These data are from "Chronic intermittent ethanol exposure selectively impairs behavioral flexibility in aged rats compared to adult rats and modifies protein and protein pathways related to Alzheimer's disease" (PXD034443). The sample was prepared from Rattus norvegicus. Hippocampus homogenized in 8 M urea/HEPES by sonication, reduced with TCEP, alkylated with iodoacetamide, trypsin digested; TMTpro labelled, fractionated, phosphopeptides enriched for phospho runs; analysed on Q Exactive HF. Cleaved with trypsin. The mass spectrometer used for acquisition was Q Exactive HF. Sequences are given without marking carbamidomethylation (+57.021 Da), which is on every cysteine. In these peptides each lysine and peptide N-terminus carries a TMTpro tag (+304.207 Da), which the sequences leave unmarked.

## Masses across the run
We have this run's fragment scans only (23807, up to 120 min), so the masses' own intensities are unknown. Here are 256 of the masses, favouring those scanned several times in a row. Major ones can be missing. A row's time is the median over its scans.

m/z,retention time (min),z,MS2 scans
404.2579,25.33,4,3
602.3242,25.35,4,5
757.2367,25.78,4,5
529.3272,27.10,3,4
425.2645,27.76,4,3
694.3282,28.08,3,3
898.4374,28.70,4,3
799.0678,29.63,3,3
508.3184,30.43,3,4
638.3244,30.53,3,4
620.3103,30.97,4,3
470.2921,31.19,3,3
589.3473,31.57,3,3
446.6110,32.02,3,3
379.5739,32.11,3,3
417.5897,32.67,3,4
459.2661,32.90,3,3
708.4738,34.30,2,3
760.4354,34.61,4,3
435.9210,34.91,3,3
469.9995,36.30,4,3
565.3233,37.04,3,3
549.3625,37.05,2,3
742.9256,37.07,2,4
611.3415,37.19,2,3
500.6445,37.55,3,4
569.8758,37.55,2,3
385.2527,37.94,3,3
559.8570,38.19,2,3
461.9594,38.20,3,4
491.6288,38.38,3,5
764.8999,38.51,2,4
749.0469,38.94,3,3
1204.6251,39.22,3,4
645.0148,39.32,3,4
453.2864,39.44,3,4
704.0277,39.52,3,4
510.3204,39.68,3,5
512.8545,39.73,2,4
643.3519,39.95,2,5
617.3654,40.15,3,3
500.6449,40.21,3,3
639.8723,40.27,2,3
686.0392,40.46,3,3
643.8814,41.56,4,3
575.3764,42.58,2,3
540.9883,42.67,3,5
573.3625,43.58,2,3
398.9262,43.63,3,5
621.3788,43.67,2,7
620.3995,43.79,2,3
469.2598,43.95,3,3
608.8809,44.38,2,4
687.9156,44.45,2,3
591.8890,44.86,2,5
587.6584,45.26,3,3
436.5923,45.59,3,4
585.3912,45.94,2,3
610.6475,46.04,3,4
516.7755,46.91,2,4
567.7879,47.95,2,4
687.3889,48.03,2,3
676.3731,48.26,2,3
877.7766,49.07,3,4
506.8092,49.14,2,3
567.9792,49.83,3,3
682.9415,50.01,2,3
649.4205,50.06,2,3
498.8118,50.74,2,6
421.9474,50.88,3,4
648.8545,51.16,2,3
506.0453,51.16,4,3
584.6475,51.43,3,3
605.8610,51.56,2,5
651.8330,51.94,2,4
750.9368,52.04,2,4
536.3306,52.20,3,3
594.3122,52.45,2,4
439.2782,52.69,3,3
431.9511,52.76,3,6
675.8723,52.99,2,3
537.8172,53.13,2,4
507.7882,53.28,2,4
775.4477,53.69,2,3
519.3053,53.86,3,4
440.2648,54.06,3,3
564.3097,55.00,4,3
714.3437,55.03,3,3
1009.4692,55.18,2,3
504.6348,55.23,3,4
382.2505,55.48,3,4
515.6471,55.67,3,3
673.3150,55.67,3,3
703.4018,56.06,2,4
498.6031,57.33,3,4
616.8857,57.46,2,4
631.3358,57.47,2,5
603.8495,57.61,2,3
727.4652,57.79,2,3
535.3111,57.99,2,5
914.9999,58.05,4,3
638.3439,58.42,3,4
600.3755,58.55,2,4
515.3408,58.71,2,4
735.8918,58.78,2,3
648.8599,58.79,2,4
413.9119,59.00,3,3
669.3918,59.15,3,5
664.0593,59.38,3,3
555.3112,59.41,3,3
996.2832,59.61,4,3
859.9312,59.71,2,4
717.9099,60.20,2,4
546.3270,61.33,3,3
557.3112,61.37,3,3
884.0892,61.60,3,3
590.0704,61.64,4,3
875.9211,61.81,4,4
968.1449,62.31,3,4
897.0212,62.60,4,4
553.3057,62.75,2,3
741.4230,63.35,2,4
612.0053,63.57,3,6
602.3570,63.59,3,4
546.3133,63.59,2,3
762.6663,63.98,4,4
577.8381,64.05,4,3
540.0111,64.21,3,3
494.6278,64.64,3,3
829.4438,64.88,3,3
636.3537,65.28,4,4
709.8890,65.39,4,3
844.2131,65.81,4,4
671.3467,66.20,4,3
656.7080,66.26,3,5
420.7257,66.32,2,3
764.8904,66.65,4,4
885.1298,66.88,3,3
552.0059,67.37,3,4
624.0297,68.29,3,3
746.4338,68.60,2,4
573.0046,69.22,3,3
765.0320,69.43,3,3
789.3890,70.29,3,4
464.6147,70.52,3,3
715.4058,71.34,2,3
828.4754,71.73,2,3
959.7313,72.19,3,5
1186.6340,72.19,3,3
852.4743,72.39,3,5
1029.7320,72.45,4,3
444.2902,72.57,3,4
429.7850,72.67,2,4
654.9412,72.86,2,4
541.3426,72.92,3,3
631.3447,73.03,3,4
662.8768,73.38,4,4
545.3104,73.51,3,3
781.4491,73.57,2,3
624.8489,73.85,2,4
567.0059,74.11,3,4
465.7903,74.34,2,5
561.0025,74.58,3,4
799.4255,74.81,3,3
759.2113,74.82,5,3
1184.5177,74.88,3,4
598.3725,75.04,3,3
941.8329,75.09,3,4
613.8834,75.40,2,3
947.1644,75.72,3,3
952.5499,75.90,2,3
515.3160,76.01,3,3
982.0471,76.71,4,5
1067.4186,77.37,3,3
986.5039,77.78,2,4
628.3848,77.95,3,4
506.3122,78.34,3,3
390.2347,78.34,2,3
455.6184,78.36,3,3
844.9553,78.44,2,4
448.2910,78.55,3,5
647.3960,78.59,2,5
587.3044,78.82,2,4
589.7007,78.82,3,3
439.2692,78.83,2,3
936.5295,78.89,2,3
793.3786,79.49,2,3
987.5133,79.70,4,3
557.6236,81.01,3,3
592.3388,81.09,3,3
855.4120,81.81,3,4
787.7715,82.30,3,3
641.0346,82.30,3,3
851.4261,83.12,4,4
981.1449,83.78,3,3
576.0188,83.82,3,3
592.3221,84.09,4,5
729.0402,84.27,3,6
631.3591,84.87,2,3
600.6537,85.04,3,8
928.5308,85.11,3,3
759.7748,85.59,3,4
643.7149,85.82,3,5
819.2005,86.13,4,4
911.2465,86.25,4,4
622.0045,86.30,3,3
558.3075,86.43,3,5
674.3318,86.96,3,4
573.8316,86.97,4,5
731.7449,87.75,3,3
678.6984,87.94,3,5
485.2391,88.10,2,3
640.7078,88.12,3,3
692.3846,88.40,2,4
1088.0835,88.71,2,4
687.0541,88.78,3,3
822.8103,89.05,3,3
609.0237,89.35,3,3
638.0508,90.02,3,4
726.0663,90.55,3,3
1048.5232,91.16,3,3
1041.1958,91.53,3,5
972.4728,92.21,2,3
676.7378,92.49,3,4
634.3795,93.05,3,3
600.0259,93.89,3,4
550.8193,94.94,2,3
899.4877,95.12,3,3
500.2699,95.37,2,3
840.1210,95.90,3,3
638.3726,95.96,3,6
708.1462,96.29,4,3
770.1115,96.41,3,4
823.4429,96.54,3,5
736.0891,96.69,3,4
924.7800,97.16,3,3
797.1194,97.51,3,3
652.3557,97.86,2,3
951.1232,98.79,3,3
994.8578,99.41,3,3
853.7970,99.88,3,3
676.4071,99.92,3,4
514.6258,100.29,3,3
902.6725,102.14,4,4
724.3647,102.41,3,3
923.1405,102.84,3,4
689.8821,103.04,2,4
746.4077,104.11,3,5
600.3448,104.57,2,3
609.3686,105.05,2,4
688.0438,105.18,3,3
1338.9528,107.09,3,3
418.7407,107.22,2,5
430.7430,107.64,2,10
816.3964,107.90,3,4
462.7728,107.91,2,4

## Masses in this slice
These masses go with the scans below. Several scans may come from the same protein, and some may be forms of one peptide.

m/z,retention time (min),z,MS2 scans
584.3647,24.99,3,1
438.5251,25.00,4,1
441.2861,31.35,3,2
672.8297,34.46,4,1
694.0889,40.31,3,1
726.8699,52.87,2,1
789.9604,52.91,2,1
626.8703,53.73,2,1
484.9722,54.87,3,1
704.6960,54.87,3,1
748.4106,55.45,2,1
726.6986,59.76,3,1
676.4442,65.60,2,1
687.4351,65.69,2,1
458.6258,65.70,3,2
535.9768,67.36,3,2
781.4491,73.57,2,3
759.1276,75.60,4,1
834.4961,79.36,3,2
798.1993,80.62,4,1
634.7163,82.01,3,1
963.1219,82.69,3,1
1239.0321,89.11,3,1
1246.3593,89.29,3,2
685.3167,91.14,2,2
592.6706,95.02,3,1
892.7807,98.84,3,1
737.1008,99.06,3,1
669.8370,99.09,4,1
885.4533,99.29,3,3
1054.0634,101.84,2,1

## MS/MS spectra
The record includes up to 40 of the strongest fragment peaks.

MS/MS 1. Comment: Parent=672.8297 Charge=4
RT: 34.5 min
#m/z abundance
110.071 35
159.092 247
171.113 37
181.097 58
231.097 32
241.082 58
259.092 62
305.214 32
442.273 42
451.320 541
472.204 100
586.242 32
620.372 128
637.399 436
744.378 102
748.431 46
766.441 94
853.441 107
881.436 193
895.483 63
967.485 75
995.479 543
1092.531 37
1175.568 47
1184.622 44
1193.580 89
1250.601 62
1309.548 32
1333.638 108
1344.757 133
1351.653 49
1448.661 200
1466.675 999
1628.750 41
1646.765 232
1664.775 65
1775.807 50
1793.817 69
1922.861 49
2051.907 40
Fragment ions: 110.071: imm(H); 159.092: imm(W); 231.097: internal TE; 241.082: internal EE-H2O; 259.092: internal EE; 305.214: tag ion; 442.273: b1; 451.320: y1; 472.204: internal PTGTD; 620.372: y2-NH3; 637.399: y2; 744.378: b4; 748.431: y3-H2O; 766.441: y3; 853.441: a5; 881.436: b5; 895.483: y4; 967.485: a6; 995.479: b6; 1092.531: b7; 1175.568: b8-H2O; 1193.580: b8; 1250.601: b9; 1333.638: b10-H2O; 1351.653: b10; 1448.661: b11-H2O; 1466.675: b11; 1646.765: b13-H2O; 1664.775: b13; 1775.807: b14-H2O; 1793.817: b14; 1922.861: b15; 2051.907: b16
Call: HACAHNPTGTDPTEEEWK
How sure: near certain, 99%
Source protein: Aspartate aminotransferase, cytoplasmic (Got1, P13221)

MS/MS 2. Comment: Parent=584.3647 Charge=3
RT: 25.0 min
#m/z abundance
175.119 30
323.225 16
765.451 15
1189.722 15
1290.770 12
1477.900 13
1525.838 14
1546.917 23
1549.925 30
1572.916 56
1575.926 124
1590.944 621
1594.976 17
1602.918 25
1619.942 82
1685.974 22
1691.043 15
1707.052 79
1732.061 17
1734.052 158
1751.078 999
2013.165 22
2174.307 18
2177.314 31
Fragment ions: 175.119: y1; 1189.722: y8; 1290.770: y9; 1477.900: b8; 1751.078: precursor
Call: RTPSTKPTVR
How sure: very likely, 90%
Source protein: MTSS I-BAR domain containing 2 (Mtss2, D4A3S6)

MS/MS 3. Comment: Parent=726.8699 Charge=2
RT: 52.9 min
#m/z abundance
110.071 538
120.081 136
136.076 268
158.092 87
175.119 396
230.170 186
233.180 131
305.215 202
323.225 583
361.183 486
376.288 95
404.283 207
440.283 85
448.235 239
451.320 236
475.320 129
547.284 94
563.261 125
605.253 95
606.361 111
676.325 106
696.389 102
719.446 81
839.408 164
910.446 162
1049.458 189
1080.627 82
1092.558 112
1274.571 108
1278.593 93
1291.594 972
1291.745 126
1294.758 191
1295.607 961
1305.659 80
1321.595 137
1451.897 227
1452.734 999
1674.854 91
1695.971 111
Fragment ions: 158.092: y1-NH3; 175.119: y1; 305.215: tag ion; 361.183: y3; 376.288: a1; 404.283: b1; 475.320: b2; 605.253: y5; 606.361: b3; 719.446: b4; 1049.458: y9; 1092.558: b7; 1452.734: precursor
Call: VAMLEEN[Deamidated]GER
How sure: near certain, 99%
Source protein: NudC domain containing 3 (Nudcd3, A0A8I6A4I4)

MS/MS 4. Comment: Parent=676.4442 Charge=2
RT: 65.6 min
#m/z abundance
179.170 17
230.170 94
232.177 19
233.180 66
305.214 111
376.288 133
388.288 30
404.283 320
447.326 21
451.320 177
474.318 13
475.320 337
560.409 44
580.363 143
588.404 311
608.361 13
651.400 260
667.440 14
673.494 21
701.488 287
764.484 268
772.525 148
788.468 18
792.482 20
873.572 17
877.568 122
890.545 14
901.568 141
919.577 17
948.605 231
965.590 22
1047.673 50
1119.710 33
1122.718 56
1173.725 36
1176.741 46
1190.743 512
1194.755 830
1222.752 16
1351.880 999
Fragment ions: 305.214: tag ion; 376.288: a1; 404.283: b1; 447.326: a2; 451.320: y1; 475.320: b2; 560.409: a3; 580.363: y2; 588.404: b3; 651.400: y3; 667.440: precursor-H2O(2+); 673.494: a4; 701.488: b4; 764.484: y4; 772.525: b5; 873.572: a6; 877.568: y5; 901.568: b6; 948.605: y6; 1351.880: precursor
Call: VAILAEK
How sure: near certain, 99%
Source protein: AP-2 complex subunit alpha-2 (Ap2a2, P18484)

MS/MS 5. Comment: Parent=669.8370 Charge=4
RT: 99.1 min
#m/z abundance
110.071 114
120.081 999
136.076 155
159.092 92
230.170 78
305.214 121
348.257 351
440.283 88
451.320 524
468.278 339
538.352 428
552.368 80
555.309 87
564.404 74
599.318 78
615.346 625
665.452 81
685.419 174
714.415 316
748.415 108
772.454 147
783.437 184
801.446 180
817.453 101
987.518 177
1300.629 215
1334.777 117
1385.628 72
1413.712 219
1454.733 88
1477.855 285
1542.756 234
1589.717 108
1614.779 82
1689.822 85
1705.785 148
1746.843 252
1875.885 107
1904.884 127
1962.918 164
Fragment ions: no ion series assigned
Call: unknown

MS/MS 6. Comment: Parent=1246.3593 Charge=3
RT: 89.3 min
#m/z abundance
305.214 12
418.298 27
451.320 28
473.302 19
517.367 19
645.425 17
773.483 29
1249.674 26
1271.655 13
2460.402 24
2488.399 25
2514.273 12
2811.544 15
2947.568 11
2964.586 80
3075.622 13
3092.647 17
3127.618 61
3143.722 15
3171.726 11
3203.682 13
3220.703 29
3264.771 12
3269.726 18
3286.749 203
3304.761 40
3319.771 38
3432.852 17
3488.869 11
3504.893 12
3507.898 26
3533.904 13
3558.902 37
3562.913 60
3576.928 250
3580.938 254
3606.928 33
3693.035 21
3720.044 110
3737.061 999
Fragment ions: 305.214: tag ion; 418.298: b1; 451.320: y1; 517.367: b2; 645.425: b3; 773.483: b4; 1271.655: y8; 2811.544: b23; 2947.568: y24-NH3; 2964.586: y24; 3075.622: y25-NH3; 3092.647: y25; 3143.722: a26; 3171.726: b26; 3203.682: y26-NH3; 3220.703: y26; 3269.726: b27-NH3; 3286.749: b27; 3319.771: y27; 3737.061: precursor
Call: LVQQPQNASTFINRPALGILPPENFVDK and a sodium ion in place of a proton (+21.982 Da), position not fixed by the fragments
How sure: toss-up, 40%
Source protein: 4-aminobutyrate aminotransferase, mitochondrial (Abat, P50554), if the peptide is right

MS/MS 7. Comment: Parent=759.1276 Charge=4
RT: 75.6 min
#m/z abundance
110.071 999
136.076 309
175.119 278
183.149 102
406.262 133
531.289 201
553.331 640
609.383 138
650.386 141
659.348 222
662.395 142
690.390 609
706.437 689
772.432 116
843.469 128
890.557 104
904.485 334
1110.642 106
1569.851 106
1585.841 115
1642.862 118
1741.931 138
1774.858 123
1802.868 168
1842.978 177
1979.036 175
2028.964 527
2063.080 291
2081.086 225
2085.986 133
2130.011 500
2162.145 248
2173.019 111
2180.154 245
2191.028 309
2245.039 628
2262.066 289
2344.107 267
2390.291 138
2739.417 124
Fragment ions: 110.071: imm(H); 175.119: y1; 406.262: b1; 531.289: y5; 553.331: b2; 659.348: y6; 662.395: a3; 690.390: b3; 772.432: y7; 843.469: y8; 904.485: b5; 1774.858: b12; 1802.868: y15; 2028.964: y17; 2130.011: y18; 2173.019: b15-H2O; 2191.028: b15; 2245.039: y19; 2262.066: b16; 2344.107: y20
Call: TFHVDTPEEREEWTEAIQAVADR
How sure: near certain, 99%
Source protein: RAC-gamma serine/threonine-protein kinase (Akt3, Q63484)

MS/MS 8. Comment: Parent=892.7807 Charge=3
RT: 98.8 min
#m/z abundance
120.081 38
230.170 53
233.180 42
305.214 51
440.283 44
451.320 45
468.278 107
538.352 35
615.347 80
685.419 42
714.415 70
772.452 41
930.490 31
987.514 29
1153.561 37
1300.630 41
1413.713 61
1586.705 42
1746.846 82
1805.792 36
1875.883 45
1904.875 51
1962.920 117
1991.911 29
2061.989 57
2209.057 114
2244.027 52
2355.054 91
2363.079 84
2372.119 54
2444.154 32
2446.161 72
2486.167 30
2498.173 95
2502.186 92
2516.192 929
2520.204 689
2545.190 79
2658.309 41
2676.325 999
Fragment ions: no ion series assigned
Call: no peptide assigned

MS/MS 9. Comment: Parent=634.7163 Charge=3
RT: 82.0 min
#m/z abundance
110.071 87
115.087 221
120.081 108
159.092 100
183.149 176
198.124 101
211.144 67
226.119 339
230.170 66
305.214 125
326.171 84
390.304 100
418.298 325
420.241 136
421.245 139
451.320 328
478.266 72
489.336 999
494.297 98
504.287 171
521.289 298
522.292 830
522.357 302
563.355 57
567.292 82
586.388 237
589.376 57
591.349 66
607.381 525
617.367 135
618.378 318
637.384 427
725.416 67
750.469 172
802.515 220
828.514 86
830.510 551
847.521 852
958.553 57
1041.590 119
Fragment ions: 120.081: imm(F); 183.149: internal PL-CO; 198.124: internal PQ-CO; 211.144: internal PL; 226.119: internal PQ; 305.214: tag ion; 326.171: internal PLD; 390.304: a1; 418.298: b1; 451.320: y1; 489.336: b2; 522.357: y2; 567.292: internal PPFPQ; 586.388: b3; 637.384: y3; 750.469: y4; 802.515: a5; 830.510: b5; 847.521: y5; 958.553: y6-NH3
Call: IAPPFPQPLDAK
How sure: near certain, 99%
Source protein: Leucine-rich repeat-containing protein 7 (Lrrc7, P70587)

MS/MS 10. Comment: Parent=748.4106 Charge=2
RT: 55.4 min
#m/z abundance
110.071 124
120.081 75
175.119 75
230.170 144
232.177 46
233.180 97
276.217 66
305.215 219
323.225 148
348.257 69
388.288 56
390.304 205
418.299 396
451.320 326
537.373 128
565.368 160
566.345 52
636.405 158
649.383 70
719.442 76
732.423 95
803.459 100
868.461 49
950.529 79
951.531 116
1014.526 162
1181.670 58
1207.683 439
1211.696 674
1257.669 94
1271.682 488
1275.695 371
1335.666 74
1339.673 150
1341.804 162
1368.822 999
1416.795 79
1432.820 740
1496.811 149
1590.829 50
Fragment ions: 120.081: imm(F); 305.215: tag ion; 390.304: a1; 418.299: b1; 451.320: y1; 537.373: a2; 565.368: b2; 566.345: y2; 636.405: b3; 649.383: y3-CH4SO; 719.442: b4-CH4SO; 1014.526: y6-CH4SO
Call: IFAM[Oxidation]M[Oxidation]DK
How sure: near certain, 99%
Source protein: Neuronal calcium sensor 1 (Ncs1, P62168)

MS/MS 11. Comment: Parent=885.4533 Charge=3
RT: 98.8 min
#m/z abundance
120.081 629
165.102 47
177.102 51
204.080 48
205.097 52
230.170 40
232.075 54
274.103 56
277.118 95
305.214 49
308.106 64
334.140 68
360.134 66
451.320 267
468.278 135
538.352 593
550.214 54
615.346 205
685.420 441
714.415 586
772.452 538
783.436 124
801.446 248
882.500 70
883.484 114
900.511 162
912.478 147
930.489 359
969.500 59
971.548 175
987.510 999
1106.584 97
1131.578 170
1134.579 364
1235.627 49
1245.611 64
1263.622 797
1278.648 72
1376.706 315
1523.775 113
Fragment ions: 120.081: imm(F); 177.102: internal GF-CO; 204.080: internal CA-CO; 205.097: internal GF; 232.075: internal CA; 274.103: internal SEG; 277.118: internal FE; 305.214: tag ion; 308.106: internal FC; 334.140: internal EGF; 360.134: internal CAQ; 451.320: y1; 468.278: b1; 538.352: y2; 615.346: b2; 685.420: y3; 714.415: b3; 772.452: y4; 783.436: b4-H2O; 801.446: b4; 882.500: y5-H2O; 883.484: y5-NH3; 900.511: y5; 912.478: b5-H2O; 930.489: b5; 969.500: b6-H2O; 971.548: y6; 987.510: b6; 1106.584: a7; 1131.578: y7; 1134.579: b7; 1235.627: a8; 1245.611: b8-H2O; 1263.622: b8; 1278.648: y8; 1376.706: b9; 1523.775: b10
Call: YFVSEGFELFCAQSFSK
How sure: near certain, 99%
Source protein: Aspartate aminotransferase, cytoplasmic (Got1, P13221)

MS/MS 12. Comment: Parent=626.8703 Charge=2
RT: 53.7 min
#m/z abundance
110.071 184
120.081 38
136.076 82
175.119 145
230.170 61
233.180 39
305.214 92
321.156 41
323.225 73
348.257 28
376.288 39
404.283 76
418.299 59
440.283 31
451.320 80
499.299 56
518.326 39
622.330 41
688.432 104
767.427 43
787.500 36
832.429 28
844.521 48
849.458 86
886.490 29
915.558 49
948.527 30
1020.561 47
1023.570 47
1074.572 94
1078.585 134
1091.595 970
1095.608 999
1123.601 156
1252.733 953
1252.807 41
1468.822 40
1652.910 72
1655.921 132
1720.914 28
Fragment ions: 136.076: imm(Y); 175.119: y1; 305.214: tag ion; 321.156: y2-NH3; 376.288: a1; 404.283: b1; 518.326: b2; 622.330: y6; 688.432: b4; 787.500: b5; 832.429: y8-NH3; 844.521: b6; 849.458: y8; 915.558: b7; 1252.733: precursor
Call: VNLGVGAYR
How sure: near certain, 99%
Source protein: Aspartate aminotransferase, cytoplasmic (Got1, P13221)

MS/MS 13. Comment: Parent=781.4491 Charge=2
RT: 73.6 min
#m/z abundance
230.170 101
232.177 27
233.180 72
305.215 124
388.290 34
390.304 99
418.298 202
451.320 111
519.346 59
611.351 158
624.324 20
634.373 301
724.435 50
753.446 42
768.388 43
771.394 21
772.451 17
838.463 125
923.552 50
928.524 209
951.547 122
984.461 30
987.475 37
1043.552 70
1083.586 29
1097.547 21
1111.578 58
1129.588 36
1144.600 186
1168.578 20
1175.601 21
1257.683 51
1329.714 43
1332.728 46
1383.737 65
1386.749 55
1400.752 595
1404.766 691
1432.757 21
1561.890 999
Fragment ions: 305.215: tag ion; 390.304: a1; 418.298: b1; 451.320: y1; 519.346: b2; 611.351: y2; 634.373: b3; 724.435: y3; 772.451: precursor-H2O(2+); 838.463: b5; 923.552: a6; 928.524: y5; 951.547: b6; 1043.552: y6; 1083.586: a7; 1111.578: b7; 1144.600: y7; 1561.890: precursor
Call: ITDFGLCK
How sure: toss-up, 60%
Competing matches: LTDFGLCK (long shot, 35%)
The I/L forms fit the peaks equally well.
Source protein: RAC-gamma serine/threonine-protein kinase (Akt3, Q63484) (or a close relative)

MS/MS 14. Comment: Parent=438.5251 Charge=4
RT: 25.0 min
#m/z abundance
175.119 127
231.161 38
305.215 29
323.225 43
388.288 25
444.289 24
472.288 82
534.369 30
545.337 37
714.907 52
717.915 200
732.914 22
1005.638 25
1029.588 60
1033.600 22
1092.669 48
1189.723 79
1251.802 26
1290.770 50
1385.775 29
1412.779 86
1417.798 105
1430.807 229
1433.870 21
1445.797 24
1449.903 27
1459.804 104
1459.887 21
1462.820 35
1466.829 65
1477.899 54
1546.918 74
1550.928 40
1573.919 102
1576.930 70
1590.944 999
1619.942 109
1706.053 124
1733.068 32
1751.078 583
The same neutral mass as scan 2, at another charge and at about the same time. The peaks in common include scan 2's b8, y1, y8 and y9.
Fragment ions: 175.119: y1; 231.161: b1(2+); 305.215: tag ion; 444.289: y5-NH3(2+); 472.288: y4; 534.369: a2; 545.337: b2-NH3; 1005.638: y6; 1092.669: y7; 1189.723: y8; 1290.770: y9; 1449.903: a8; 1459.887: b8-H2O; 1477.899: b8; 1751.078: precursor
Call: RTPSTKPTVR
How sure: near certain, 99%
Source protein: MTSS I-BAR domain containing 2 (Mtss2, D4A3S6)

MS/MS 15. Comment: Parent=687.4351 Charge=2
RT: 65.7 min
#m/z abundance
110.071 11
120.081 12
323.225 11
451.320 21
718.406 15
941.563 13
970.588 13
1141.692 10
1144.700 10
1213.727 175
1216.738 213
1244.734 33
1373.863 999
Fragment ions: 451.320: y1; 970.588: y6; 1373.863: precursor
Call: VAILAEK and a sodium ion in place of a proton (+21.982 Da), position not fixed by the fragments
How sure: toss-up, 40%
Source protein: AP-2 complex subunit alpha-2 (Ap2a2, P18484), if the peptide is right

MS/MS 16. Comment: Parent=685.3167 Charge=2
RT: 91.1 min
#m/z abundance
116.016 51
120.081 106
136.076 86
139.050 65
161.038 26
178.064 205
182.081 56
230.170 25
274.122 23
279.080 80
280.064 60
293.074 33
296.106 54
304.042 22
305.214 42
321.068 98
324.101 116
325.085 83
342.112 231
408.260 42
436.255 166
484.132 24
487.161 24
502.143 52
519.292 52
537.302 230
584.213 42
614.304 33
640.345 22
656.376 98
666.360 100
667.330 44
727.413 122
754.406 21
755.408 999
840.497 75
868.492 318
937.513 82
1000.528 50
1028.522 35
Fragment ions: 120.081: imm(F); 136.076: imm(Y); 182.081: y1; 274.122: internal LC; 293.074: internal CC-CO; 305.214: tag ion; 321.068: internal CC; 324.101: y2-H2O; 342.112: y2; 408.260: a1; 436.255: b1; 484.132: y3-H2O; 502.143: y3; 519.292: b2-H2O; 537.302: b2; 656.376: a3; 666.360: b3-H2O; 727.413: a4; 755.408: b4; 840.497: a5; 868.492: b5; 1000.528: a6; 1028.522: b6
Call: MTFALCCY
How sure: near certain, 99%
Source protein: Mitochondrial pyruvate carrier 1 (Mpc1, P63031)

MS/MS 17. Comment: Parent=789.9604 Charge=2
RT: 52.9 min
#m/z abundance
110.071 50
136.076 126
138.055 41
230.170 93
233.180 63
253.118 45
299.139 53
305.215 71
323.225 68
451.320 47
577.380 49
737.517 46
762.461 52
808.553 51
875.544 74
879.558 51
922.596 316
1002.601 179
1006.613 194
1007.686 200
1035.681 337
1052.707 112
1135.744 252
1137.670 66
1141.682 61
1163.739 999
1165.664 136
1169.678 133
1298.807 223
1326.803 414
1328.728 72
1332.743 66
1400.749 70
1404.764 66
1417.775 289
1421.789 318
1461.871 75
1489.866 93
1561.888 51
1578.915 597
Fragment ions: 136.076: imm(Y); 253.118: y2; 305.215: tag ion; 737.517: b1; 808.553: b2; 922.596: b3; 1007.686: a4; 1035.681: b4; 1135.744: a5; 1163.739: b5; 1298.807: a6; 1326.803: b6; 1461.871: a7; 1489.866: b7; 1578.915: precursor
Call: KANLQYYA
How sure: near certain, 99%
Source protein: 26S proteasome regulatory subunit 6A (Psmc3, Q63569)

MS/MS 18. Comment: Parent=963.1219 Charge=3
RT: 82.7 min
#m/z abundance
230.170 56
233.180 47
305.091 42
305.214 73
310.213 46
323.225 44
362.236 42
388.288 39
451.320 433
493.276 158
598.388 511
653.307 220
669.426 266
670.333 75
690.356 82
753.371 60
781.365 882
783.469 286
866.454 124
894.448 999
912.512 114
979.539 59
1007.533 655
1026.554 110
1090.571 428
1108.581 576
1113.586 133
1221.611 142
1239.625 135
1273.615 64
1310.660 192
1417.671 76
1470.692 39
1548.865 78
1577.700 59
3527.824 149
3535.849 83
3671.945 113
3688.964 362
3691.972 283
Fragment ions: 305.091: internal CGS; 305.214: tag ion; 362.236: b1; 451.320: y1; 493.276: b2; 598.388: y2; 653.307: b3; 669.426: y3; 753.371: a4; 781.365: b4; 783.469: y4; 866.454: a5; 894.448: b5; 912.512: y5; 979.539: a6; 1007.533: b6; 1026.554: y6; 1090.571: b7-H2O; 1108.581: b7; 1113.586: y7; 1221.611: b8-H2O; 1239.625: b8; 1273.615: y8; 1310.660: b9; 1417.671: y10; 1470.692: b10; 1577.700: y11
Call: GMCQLITMACGSCSNENAFK
How sure: near certain, 99%
Source protein: 4-aminobutyrate aminotransferase, mitochondrial (Abat, P50554)

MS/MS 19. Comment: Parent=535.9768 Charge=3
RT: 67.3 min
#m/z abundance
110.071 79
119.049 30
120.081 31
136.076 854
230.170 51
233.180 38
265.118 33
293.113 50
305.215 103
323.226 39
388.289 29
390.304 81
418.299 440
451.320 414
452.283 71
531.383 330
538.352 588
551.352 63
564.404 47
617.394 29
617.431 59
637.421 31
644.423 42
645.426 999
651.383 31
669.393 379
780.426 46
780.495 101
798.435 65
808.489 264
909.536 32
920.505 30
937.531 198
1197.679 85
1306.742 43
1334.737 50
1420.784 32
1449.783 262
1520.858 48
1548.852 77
Fragment ions: 136.076: imm(Y); 265.118: internal YE-CO; 293.113: internal YE; 305.215: tag ion; 390.304: a1; 418.299: b1; 451.320: y1; 531.383: b2; 538.352: y2; 617.431: a3; 645.426: b3; 651.383: y3-H2O; 669.393: y3; 780.426: y4-H2O; 780.495: a4; 798.435: y4; 808.489: b4; 909.536: a5; 920.505: b5-NH3; 937.531: b5
Call: LINYEMSK
How sure: near certain, 99%
Source protein: Mitochondrial pyruvate carrier 1 (Mpc1, P63031)

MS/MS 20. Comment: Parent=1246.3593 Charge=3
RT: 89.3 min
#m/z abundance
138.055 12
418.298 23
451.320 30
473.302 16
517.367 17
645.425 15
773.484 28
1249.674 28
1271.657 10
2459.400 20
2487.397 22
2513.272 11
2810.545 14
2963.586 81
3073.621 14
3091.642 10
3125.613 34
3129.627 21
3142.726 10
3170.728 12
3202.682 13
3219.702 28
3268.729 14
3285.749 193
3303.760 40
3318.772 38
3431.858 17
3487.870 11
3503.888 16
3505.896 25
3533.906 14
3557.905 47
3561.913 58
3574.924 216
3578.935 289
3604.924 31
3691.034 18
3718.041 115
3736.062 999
Fragment ions: 418.298: b1; 451.320: y1; 517.367: b2; 645.425: b3; 773.484: b4; 1271.657: y8; 3202.682: y26-H2O; 3268.729: b27-H2O
Call: LVQQPQNASTFINRPALGILPPENFVDK, carrying a sodium ion in place of a proton (+21.982 Da) at an undetermined site
How sure: toss-up, 40%
Source protein: 4-aminobutyrate aminotransferase, mitochondrial (Abat, P50554), if the peptide is right

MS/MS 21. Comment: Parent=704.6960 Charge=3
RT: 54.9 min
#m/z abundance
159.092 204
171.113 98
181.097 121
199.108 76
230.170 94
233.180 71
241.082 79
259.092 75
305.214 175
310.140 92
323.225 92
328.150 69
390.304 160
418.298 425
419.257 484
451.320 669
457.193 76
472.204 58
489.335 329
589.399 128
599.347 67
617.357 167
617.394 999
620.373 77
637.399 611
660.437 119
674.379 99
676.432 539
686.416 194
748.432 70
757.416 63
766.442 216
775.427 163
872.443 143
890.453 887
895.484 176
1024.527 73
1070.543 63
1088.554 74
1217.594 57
Against scan 1, this peptide measures about 576.22 Da lighter. The peaks in common include that scan's y1, y2, y3 and y4. Moved by the same mass: scan 1's b6 to 419.257 (b1 here), b8 to 617.357 (b3 here), b9 to 674.379 (b4 here), b10 to 775.427 (b5 here), b11 to 890.453 (b6 here).
Fragment ions: 159.092: imm(W); 171.113: internal PT-CO; 181.097: internal PT-H2O; 199.108: internal PT; 241.082: internal EE-H2O; 259.092: internal EE; 305.214: tag ion; 310.140: internal PTE-H2O; 328.150: internal PTE; 419.257: b1; 451.320: y1; 457.193: internal PTEE; 472.204: internal PTGTD; 599.347: b3-H2O; 617.357: b3; 620.373: y2-NH3; 637.399: y2; 674.379: b4; 748.432: y3-H2O; 757.416: b5-H2O; 766.442: y3; 775.427: b5; 872.443: b6-H2O; 890.453: b6; 895.484: y4; 1024.527: y5; 1070.543: b8-H2O; 1088.554: b8; 1217.594: b9
Call: NPTGTDPTEEEWK
How sure: near certain, 99%
Source protein: Aspartate aminotransferase, cytoplasmic (Got1, P13221)

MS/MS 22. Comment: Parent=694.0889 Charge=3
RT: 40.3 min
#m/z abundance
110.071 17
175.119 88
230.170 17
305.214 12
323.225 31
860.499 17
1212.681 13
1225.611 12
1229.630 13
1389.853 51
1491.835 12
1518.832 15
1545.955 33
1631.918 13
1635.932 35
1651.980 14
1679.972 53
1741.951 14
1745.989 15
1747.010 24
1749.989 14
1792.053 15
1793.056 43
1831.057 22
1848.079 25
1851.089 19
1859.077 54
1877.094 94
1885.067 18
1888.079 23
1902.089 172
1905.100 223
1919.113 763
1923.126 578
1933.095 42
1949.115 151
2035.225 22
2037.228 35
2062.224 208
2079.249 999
Fragment ions: 175.119: y1; 305.214: tag ion; 860.499: y7; 1389.853: y9; 1545.955: y10; 1651.980: a9; 1679.972: b9; 1793.056: b10
Call: TERPKPNTFIIR
How sure: very likely, 90%
Source protein: RAC-gamma serine/threonine-protein kinase (Akt3, Q63484)

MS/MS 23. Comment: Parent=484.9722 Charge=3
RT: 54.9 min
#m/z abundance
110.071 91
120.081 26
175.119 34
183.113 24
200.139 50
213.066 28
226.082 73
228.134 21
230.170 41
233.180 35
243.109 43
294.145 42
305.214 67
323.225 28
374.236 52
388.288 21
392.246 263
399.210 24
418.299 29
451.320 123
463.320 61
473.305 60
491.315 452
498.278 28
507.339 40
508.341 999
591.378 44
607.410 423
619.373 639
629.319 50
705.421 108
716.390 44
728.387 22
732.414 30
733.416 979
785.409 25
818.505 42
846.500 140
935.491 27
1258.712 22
Fragment ions: 200.139: internal VQ-CO; 228.134: internal VQ; 243.109: internal QN; 305.214: tag ion; 392.246: b1; 451.320: y1; 463.320: a2; 473.305: b2-H2O; 491.315: b2; 508.341: y2; 591.378: a3; 607.410: y3; 619.373: b3; 705.421: a4; 716.390: b4-NH3; 733.416: b4; 818.505: a5; 846.500: b5
Call: SVQNLVGK
How sure: near certain, 99%
Source protein: Leucine-rich repeat-containing protein 7 (Lrrc7, P70587)

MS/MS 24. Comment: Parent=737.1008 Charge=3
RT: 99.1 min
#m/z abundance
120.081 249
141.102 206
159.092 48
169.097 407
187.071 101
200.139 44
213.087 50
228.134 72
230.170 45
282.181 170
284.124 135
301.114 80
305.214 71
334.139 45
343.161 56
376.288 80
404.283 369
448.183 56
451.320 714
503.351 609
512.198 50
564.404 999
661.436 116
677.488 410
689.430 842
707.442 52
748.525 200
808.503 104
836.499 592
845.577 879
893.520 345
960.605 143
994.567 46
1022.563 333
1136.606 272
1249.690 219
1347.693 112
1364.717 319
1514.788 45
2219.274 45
Fragment ions: 120.081: imm(F); 141.102: internal PA-CO; 159.092: imm(W); 169.097: internal PA; 187.071: internal GE; 200.139: internal NL-CO; 213.087: internal DP; 228.134: internal NL; 282.181: internal PAI; 284.124: internal DPA; 301.114: internal GEN; 305.214: tag ion; 334.139: internal FGE; 343.161: internal NLD; 376.288: a1; 404.283: b1; 448.183: internal FGEN; 451.320: y1; 503.351: b2; 564.404: y2; 661.436: a3; 677.488: y3; 689.430: b3; 748.525: y4; 808.503: a4; 836.499: b4; 845.577: y5; 893.520: b5; 960.605: y6; 994.567: a6; 1022.563: b6; 1136.606: b7; 1249.690: b8; 1347.693: b9-NH3; 1364.717: b9; 1514.788: b11-H2O
Call: VVWFGENLDPAILK
How sure: near certain, 99%
Source protein: NAD-dependent protein deacylase sirtuin-5, mitochondrial (Sirt5, Q68FX9)

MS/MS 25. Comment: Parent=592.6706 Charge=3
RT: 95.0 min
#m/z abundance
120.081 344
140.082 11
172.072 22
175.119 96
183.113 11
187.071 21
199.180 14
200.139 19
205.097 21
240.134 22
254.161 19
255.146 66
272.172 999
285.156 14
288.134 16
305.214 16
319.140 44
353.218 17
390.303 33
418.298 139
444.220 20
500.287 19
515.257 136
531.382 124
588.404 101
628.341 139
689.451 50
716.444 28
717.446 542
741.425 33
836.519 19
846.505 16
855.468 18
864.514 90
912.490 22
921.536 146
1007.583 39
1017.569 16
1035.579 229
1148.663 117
Fragment ions: 120.081: imm(F); 172.072: internal GN; 175.119: y1; 187.071: internal GE; 205.097: internal FG; 254.161: y2-H2O; 255.146: y2-NH3; 272.172: y2; 285.156: internal GNL; 305.214: tag ion; 319.140: internal FGN; 390.303: a1; 418.298: b1; 444.220: y4; 515.257: y5; 531.382: b2; 588.404: b3; 628.341: y6; 689.451: a4; 717.446: b4; 741.425: y7; 836.519: a5; 846.505: b5-H2O; 855.468: y8; 864.514: b5; 912.490: y9; 921.536: b6; 1007.583: a7; 1017.569: b7-H2O; 1035.579: b7; 1148.663: b8
Call: ILGEFGNLIAGDPR
How sure: near certain, 99%
Source protein: AP-2 complex subunit alpha-2 (Ap2a2, P18484)

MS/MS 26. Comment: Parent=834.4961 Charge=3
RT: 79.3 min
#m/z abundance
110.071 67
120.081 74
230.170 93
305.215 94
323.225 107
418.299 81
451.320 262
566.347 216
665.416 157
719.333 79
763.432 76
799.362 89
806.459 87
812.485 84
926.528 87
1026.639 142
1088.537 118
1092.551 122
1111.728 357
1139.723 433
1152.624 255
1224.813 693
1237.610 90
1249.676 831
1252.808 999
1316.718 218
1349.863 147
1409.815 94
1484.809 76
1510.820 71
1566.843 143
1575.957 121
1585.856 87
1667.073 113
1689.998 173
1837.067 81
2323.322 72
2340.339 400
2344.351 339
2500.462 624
Fragment ions: 120.081: imm(F); 305.215: tag ion; 418.299: b1; 451.320: y1; 566.347: y2; 665.416: y3; 812.485: y4; 926.528: y5; 1026.639: b7; 1111.728: a8; 1139.723: b8; 1152.624: y7; 1224.813: a9; 1249.676: y8; 1252.808: b9; 1349.863: b10; 1575.957: b12; 1689.998: b13; 1837.067: b14
Call: INRPALGILPPENFVDK
How sure: near certain, 99%
Source protein: 4-aminobutyrate aminotransferase, mitochondrial (Abat, P50554)

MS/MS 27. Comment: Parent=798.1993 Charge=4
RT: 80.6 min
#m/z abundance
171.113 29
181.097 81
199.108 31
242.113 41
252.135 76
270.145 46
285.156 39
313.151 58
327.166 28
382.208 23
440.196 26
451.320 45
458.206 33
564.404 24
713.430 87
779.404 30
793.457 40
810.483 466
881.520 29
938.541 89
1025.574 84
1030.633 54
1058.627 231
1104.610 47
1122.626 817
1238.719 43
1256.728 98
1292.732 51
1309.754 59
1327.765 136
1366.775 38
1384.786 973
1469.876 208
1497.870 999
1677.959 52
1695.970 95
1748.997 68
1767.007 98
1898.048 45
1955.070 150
Fragment ions: 171.113: internal GL; 181.097: internal PT-H2O; 199.108: internal PT; 242.113: internal PSG; 252.135: internal PPG; 270.145: internal PTA; 313.151: internal PSGA; 327.166: internal PTAG; 458.206: internal PTAMG; 713.430: y7; 793.457: y8-NH3; 810.483: y8; 881.520: y9; 938.541: y10; 1025.574: y11; 1030.633: a8; 1058.627: b8; 1104.610: y12-H2O; 1122.626: y12; 1238.719: b10-H2O; 1256.728: b10; 1292.732: y14; 1309.754: b11-H2O; 1327.765: b11; 1366.775: b12-H2O; 1384.786: b12; 1469.876: a13; 1497.870: b13; 1677.959: b15-H2O; 1695.970: b15; 1748.997: b16-H2O; 1767.007: b16; 1898.048: b17; 1955.070: b18
Call: RPASTAGLPTAGLPTAMGLPSGAPPGVATIR
How sure: near certain, 99%
Source protein: MTSS I-BAR domain containing 2 (Mtss2, D4A3S6)

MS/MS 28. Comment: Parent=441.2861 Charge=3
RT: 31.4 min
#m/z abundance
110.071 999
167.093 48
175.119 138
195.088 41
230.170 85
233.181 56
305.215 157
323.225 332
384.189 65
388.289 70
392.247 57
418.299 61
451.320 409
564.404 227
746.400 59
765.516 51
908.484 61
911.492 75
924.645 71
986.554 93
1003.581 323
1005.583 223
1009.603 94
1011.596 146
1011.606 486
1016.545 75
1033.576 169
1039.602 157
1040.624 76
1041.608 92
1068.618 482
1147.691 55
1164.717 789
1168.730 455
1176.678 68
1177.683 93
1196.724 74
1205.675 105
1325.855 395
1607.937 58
Fragment ions: no ion series assigned
Call: unassigned

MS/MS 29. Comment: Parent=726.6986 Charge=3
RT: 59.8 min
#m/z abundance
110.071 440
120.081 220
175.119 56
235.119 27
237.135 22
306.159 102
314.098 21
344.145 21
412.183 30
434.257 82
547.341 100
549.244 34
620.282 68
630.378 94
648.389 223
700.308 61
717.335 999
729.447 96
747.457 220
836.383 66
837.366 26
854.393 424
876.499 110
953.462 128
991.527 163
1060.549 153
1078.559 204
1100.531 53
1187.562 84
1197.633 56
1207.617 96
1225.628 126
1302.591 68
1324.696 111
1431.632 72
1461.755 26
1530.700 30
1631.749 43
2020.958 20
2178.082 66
Fragment ions: 110.071: imm(H); 120.081: imm(F); 175.119: y1; 235.119: internal HP; 237.135: internal VH; 306.159: y2; 344.145: internal VED; 412.183: internal PANE; 434.257: b1; 547.341: b2; 549.244: y4; 620.282: y5; 630.378: b3-H2O; 648.389: b3; 700.308: y6-NH3; 717.335: y6; 729.447: b4-H2O; 747.457: b4; 836.383: y7-H2O; 837.366: y7-NH3; 854.393: y7; 876.499: b5; 953.462: y8; 991.527: b6; 1060.549: b7-H2O; 1078.559: b7; 1100.531: y9; 1187.562: y10; 1197.633: a8; 1207.617: b8-H2O; 1225.628: b8; 1302.591: y11; 1324.696: b9; 1431.632: y12; 1461.755: b10; 1530.700: y13; 1631.749: y14; 2178.082: precursor
Call: EITVEDSFVHPANEMR
How sure: near certain, 99%
Source protein: Leucine-rich repeat-containing protein 7 (Lrrc7, P70587)

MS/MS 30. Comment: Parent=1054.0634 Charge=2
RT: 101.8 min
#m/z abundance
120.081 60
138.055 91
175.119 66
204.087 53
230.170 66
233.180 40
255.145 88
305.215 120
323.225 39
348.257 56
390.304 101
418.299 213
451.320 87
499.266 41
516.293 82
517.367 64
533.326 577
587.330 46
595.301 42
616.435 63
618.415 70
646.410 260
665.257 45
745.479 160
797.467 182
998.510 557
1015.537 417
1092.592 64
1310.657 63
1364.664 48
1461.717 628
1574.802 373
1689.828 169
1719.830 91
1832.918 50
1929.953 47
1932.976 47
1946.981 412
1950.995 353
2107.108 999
Fragment ions: 120.081: imm(F); 175.119: y1; 255.145: y2-NH3; 305.215: tag ion; 390.304: a1; 418.299: b1; 499.266: y4-NH3; 516.293: y4; 533.326: b2; 587.330: y5; 618.415: a3; 646.410: b3; 665.257: internal PSFDW[Dioxidation]; 797.467: y7; 998.510: y8-NH3; 1015.537: y8; 1092.592: b7; 1310.657: b8; 1364.664: y11; 1461.717: y12; 1574.802: y13; 1689.828: y14; 2107.108: precursor
Call: IDIPSFDW[Dioxidation]PIAPFPR
How sure: very likely, 90%
Source protein: 4-aminobutyrate aminotransferase, mitochondrial (Abat, P50554)

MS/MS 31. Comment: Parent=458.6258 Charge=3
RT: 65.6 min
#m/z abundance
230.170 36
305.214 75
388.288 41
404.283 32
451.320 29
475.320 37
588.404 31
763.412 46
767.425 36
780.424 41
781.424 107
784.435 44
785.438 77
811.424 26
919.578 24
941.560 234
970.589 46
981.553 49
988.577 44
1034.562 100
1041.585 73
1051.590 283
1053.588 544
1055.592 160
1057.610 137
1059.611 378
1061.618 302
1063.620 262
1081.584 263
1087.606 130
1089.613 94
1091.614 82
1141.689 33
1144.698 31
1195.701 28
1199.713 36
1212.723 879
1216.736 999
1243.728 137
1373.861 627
Fragment ions: no ion series assigned
Call: not identified

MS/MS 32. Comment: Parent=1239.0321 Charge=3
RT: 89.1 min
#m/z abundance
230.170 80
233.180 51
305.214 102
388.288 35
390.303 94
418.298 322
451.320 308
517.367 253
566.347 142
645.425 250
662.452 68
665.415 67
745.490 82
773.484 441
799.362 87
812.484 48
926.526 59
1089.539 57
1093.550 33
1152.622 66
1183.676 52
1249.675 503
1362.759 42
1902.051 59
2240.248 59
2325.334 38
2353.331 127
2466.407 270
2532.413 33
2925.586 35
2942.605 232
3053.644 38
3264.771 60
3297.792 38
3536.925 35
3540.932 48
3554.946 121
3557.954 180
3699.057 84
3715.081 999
Compared with scan 26, this peptide measures about 1213.61 Da heavier. Recurring here: that scan's b1, y1, y2, y3, y4, y5, y7 and y8. Moved by the same mass: that scan's b7 to 2240.248 (b18 here), b8 to 2353.331 (b19 here), b9 to 2466.407 (b20 here).
Fragment ions: 305.214: tag ion; 390.303: a1; 418.298: b1; 451.320: y1; 517.367: b2; 566.347: y2; 645.425: b3; 665.415: y3; 745.490: a4; 773.484: b4; 812.484: y4; 926.526: y5; 1152.622: y7; 1183.676: b8; 1249.675: y8; 1362.759: y9; 1902.051: b14; 2240.248: b18; 2325.334: a19; 2353.331: b19; 2466.407: b20; 2532.413: y20; 2925.586: y24-NH3; 2942.605: y24; 3053.644: y25-NH3; 3264.771: b27; 3297.792: y27; 3715.081: precursor
Call: LVQQPQNASTFINRPALGILPPENFVDK
How sure: near certain, 99%
Source protein: 4-aminobutyrate aminotransferase, mitochondrial (Abat, P50554)

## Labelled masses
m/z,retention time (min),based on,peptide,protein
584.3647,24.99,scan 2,RTPSTKPTVR,Mtss2
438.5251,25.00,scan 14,RTPSTKPTVR,Mtss2
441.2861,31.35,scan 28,unassigned,-
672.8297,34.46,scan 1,HACAHNPTGTDPTEEEWK,Got1
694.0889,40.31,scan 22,TERPKPNTFIIR,Akt3
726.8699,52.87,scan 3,VAMLEEN[Deamidated]GER,Nudcd3
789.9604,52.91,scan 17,KANLQYYA,Psmc3
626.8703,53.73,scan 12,VNLGVGAYR,Got1
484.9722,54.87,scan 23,SVQNLVGK,Lrrc7
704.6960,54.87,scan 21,NPTGTDPTEEEWK,Got1
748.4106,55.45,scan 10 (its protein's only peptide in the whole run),IFAM[Oxidation]M[Oxidation]DK,Ncs1 (rests on one peptide)
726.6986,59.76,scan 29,EITVEDSFVHPANEMR,Lrrc7
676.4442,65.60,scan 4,VAILAEK,Ap2a2
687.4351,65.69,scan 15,"VAILAEK plus a sodium ion in place of a proton (+21.982 Da), site not determined (only a guess)","Ap2a2, if the peptide is right"
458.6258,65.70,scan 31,unassigned,-
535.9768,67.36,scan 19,LINYEMSK,Mpc1
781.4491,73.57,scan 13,ITDFGLCK (I or L uncertain),Akt3 (or a close relative)
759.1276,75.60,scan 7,TFHVDTPEEREEWTEAIQAVADR,Akt3
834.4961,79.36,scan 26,INRPALGILPPENFVDK,Abat
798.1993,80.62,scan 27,RPASTAGLPTAGLPTAMGLPSGAPPGVATIR,Mtss2
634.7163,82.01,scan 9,IAPPFPQPLDAK,Lrrc7
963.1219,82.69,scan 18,GMCQLITMACGSCSNENAFK,Abat
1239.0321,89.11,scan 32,LVQQPQNASTFINRPALGILPPENFVDK,Abat
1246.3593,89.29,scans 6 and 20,"LVQQPQNASTFINRPALGILPPENFVDK and a sodium ion in place of a proton (+21.982 Da), position not fixed by the fragments (only a guess)","Abat, if the peptide is right"
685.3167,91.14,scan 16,MTFALCCY,Mpc1
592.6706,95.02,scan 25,ILGEFGNLIAGDPR,Ap2a2
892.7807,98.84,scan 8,unassigned,-
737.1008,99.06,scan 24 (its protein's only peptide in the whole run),VVWFGENLDPAILK,Sirt5 (rests on one peptide)
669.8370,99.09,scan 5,unassigned,-
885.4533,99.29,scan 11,YFVSEGFELFCAQSFSK,Got1
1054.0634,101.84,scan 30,IDIPSFDW[Dioxidation]PIAPFPR,Abat

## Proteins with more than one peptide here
- Scans 1, 11, 12 and 21: 4 peptides of Aspartate aminotransferase, cytoplasmic (Got1, P13221). These scans cover residues 34-42, 190-207 and 243-259 of its 413 residues.
- Scans 2, 14 and 27: 2 peptides of MTSS I-BAR domain containing 2 (Mtss2, D4A3S6). These scans cover residues 533-573 of its 750 residues.
- Scans 4 and 25: 2 peptides of AP-2 complex subunit alpha-2 (Ap2a2, P18484). These scans cover residues 427-433 and 502-515 of its 938 residues. Scan 15 may belong here too.
- Scans 7, 13 and 22: 3 peptides of RAC-gamma serine/threonine-protein kinase (Akt3, Q63484). These scans cover residues 64-75, 86-108 and 287-294 of its 479 residues. 1 of the peptides could also come from a close relative.
- Scans 9, 23 and 29: 3 peptides of Leucine-rich repeat-containing protein 7 (Lrrc7, P70587). These scans cover residues 582-589, 623-638 and 726-737 of its 1490 residues.
- Scans 16 and 19: 2 peptides of Mitochondrial pyruvate carrier 1 (Mpc1, P63031). These scans cover residues 55-62 and 98-105 of its 109 residues.
- Scans 18, 26, 30 and 32: 4 peptides of 4-aminobutyrate aminotransferase, mitochondrial (Abat, P50554). These scans cover residues 115-142, 154-173 and 236-250 of its 500 residues. Scans 6 and 20 may belong here too.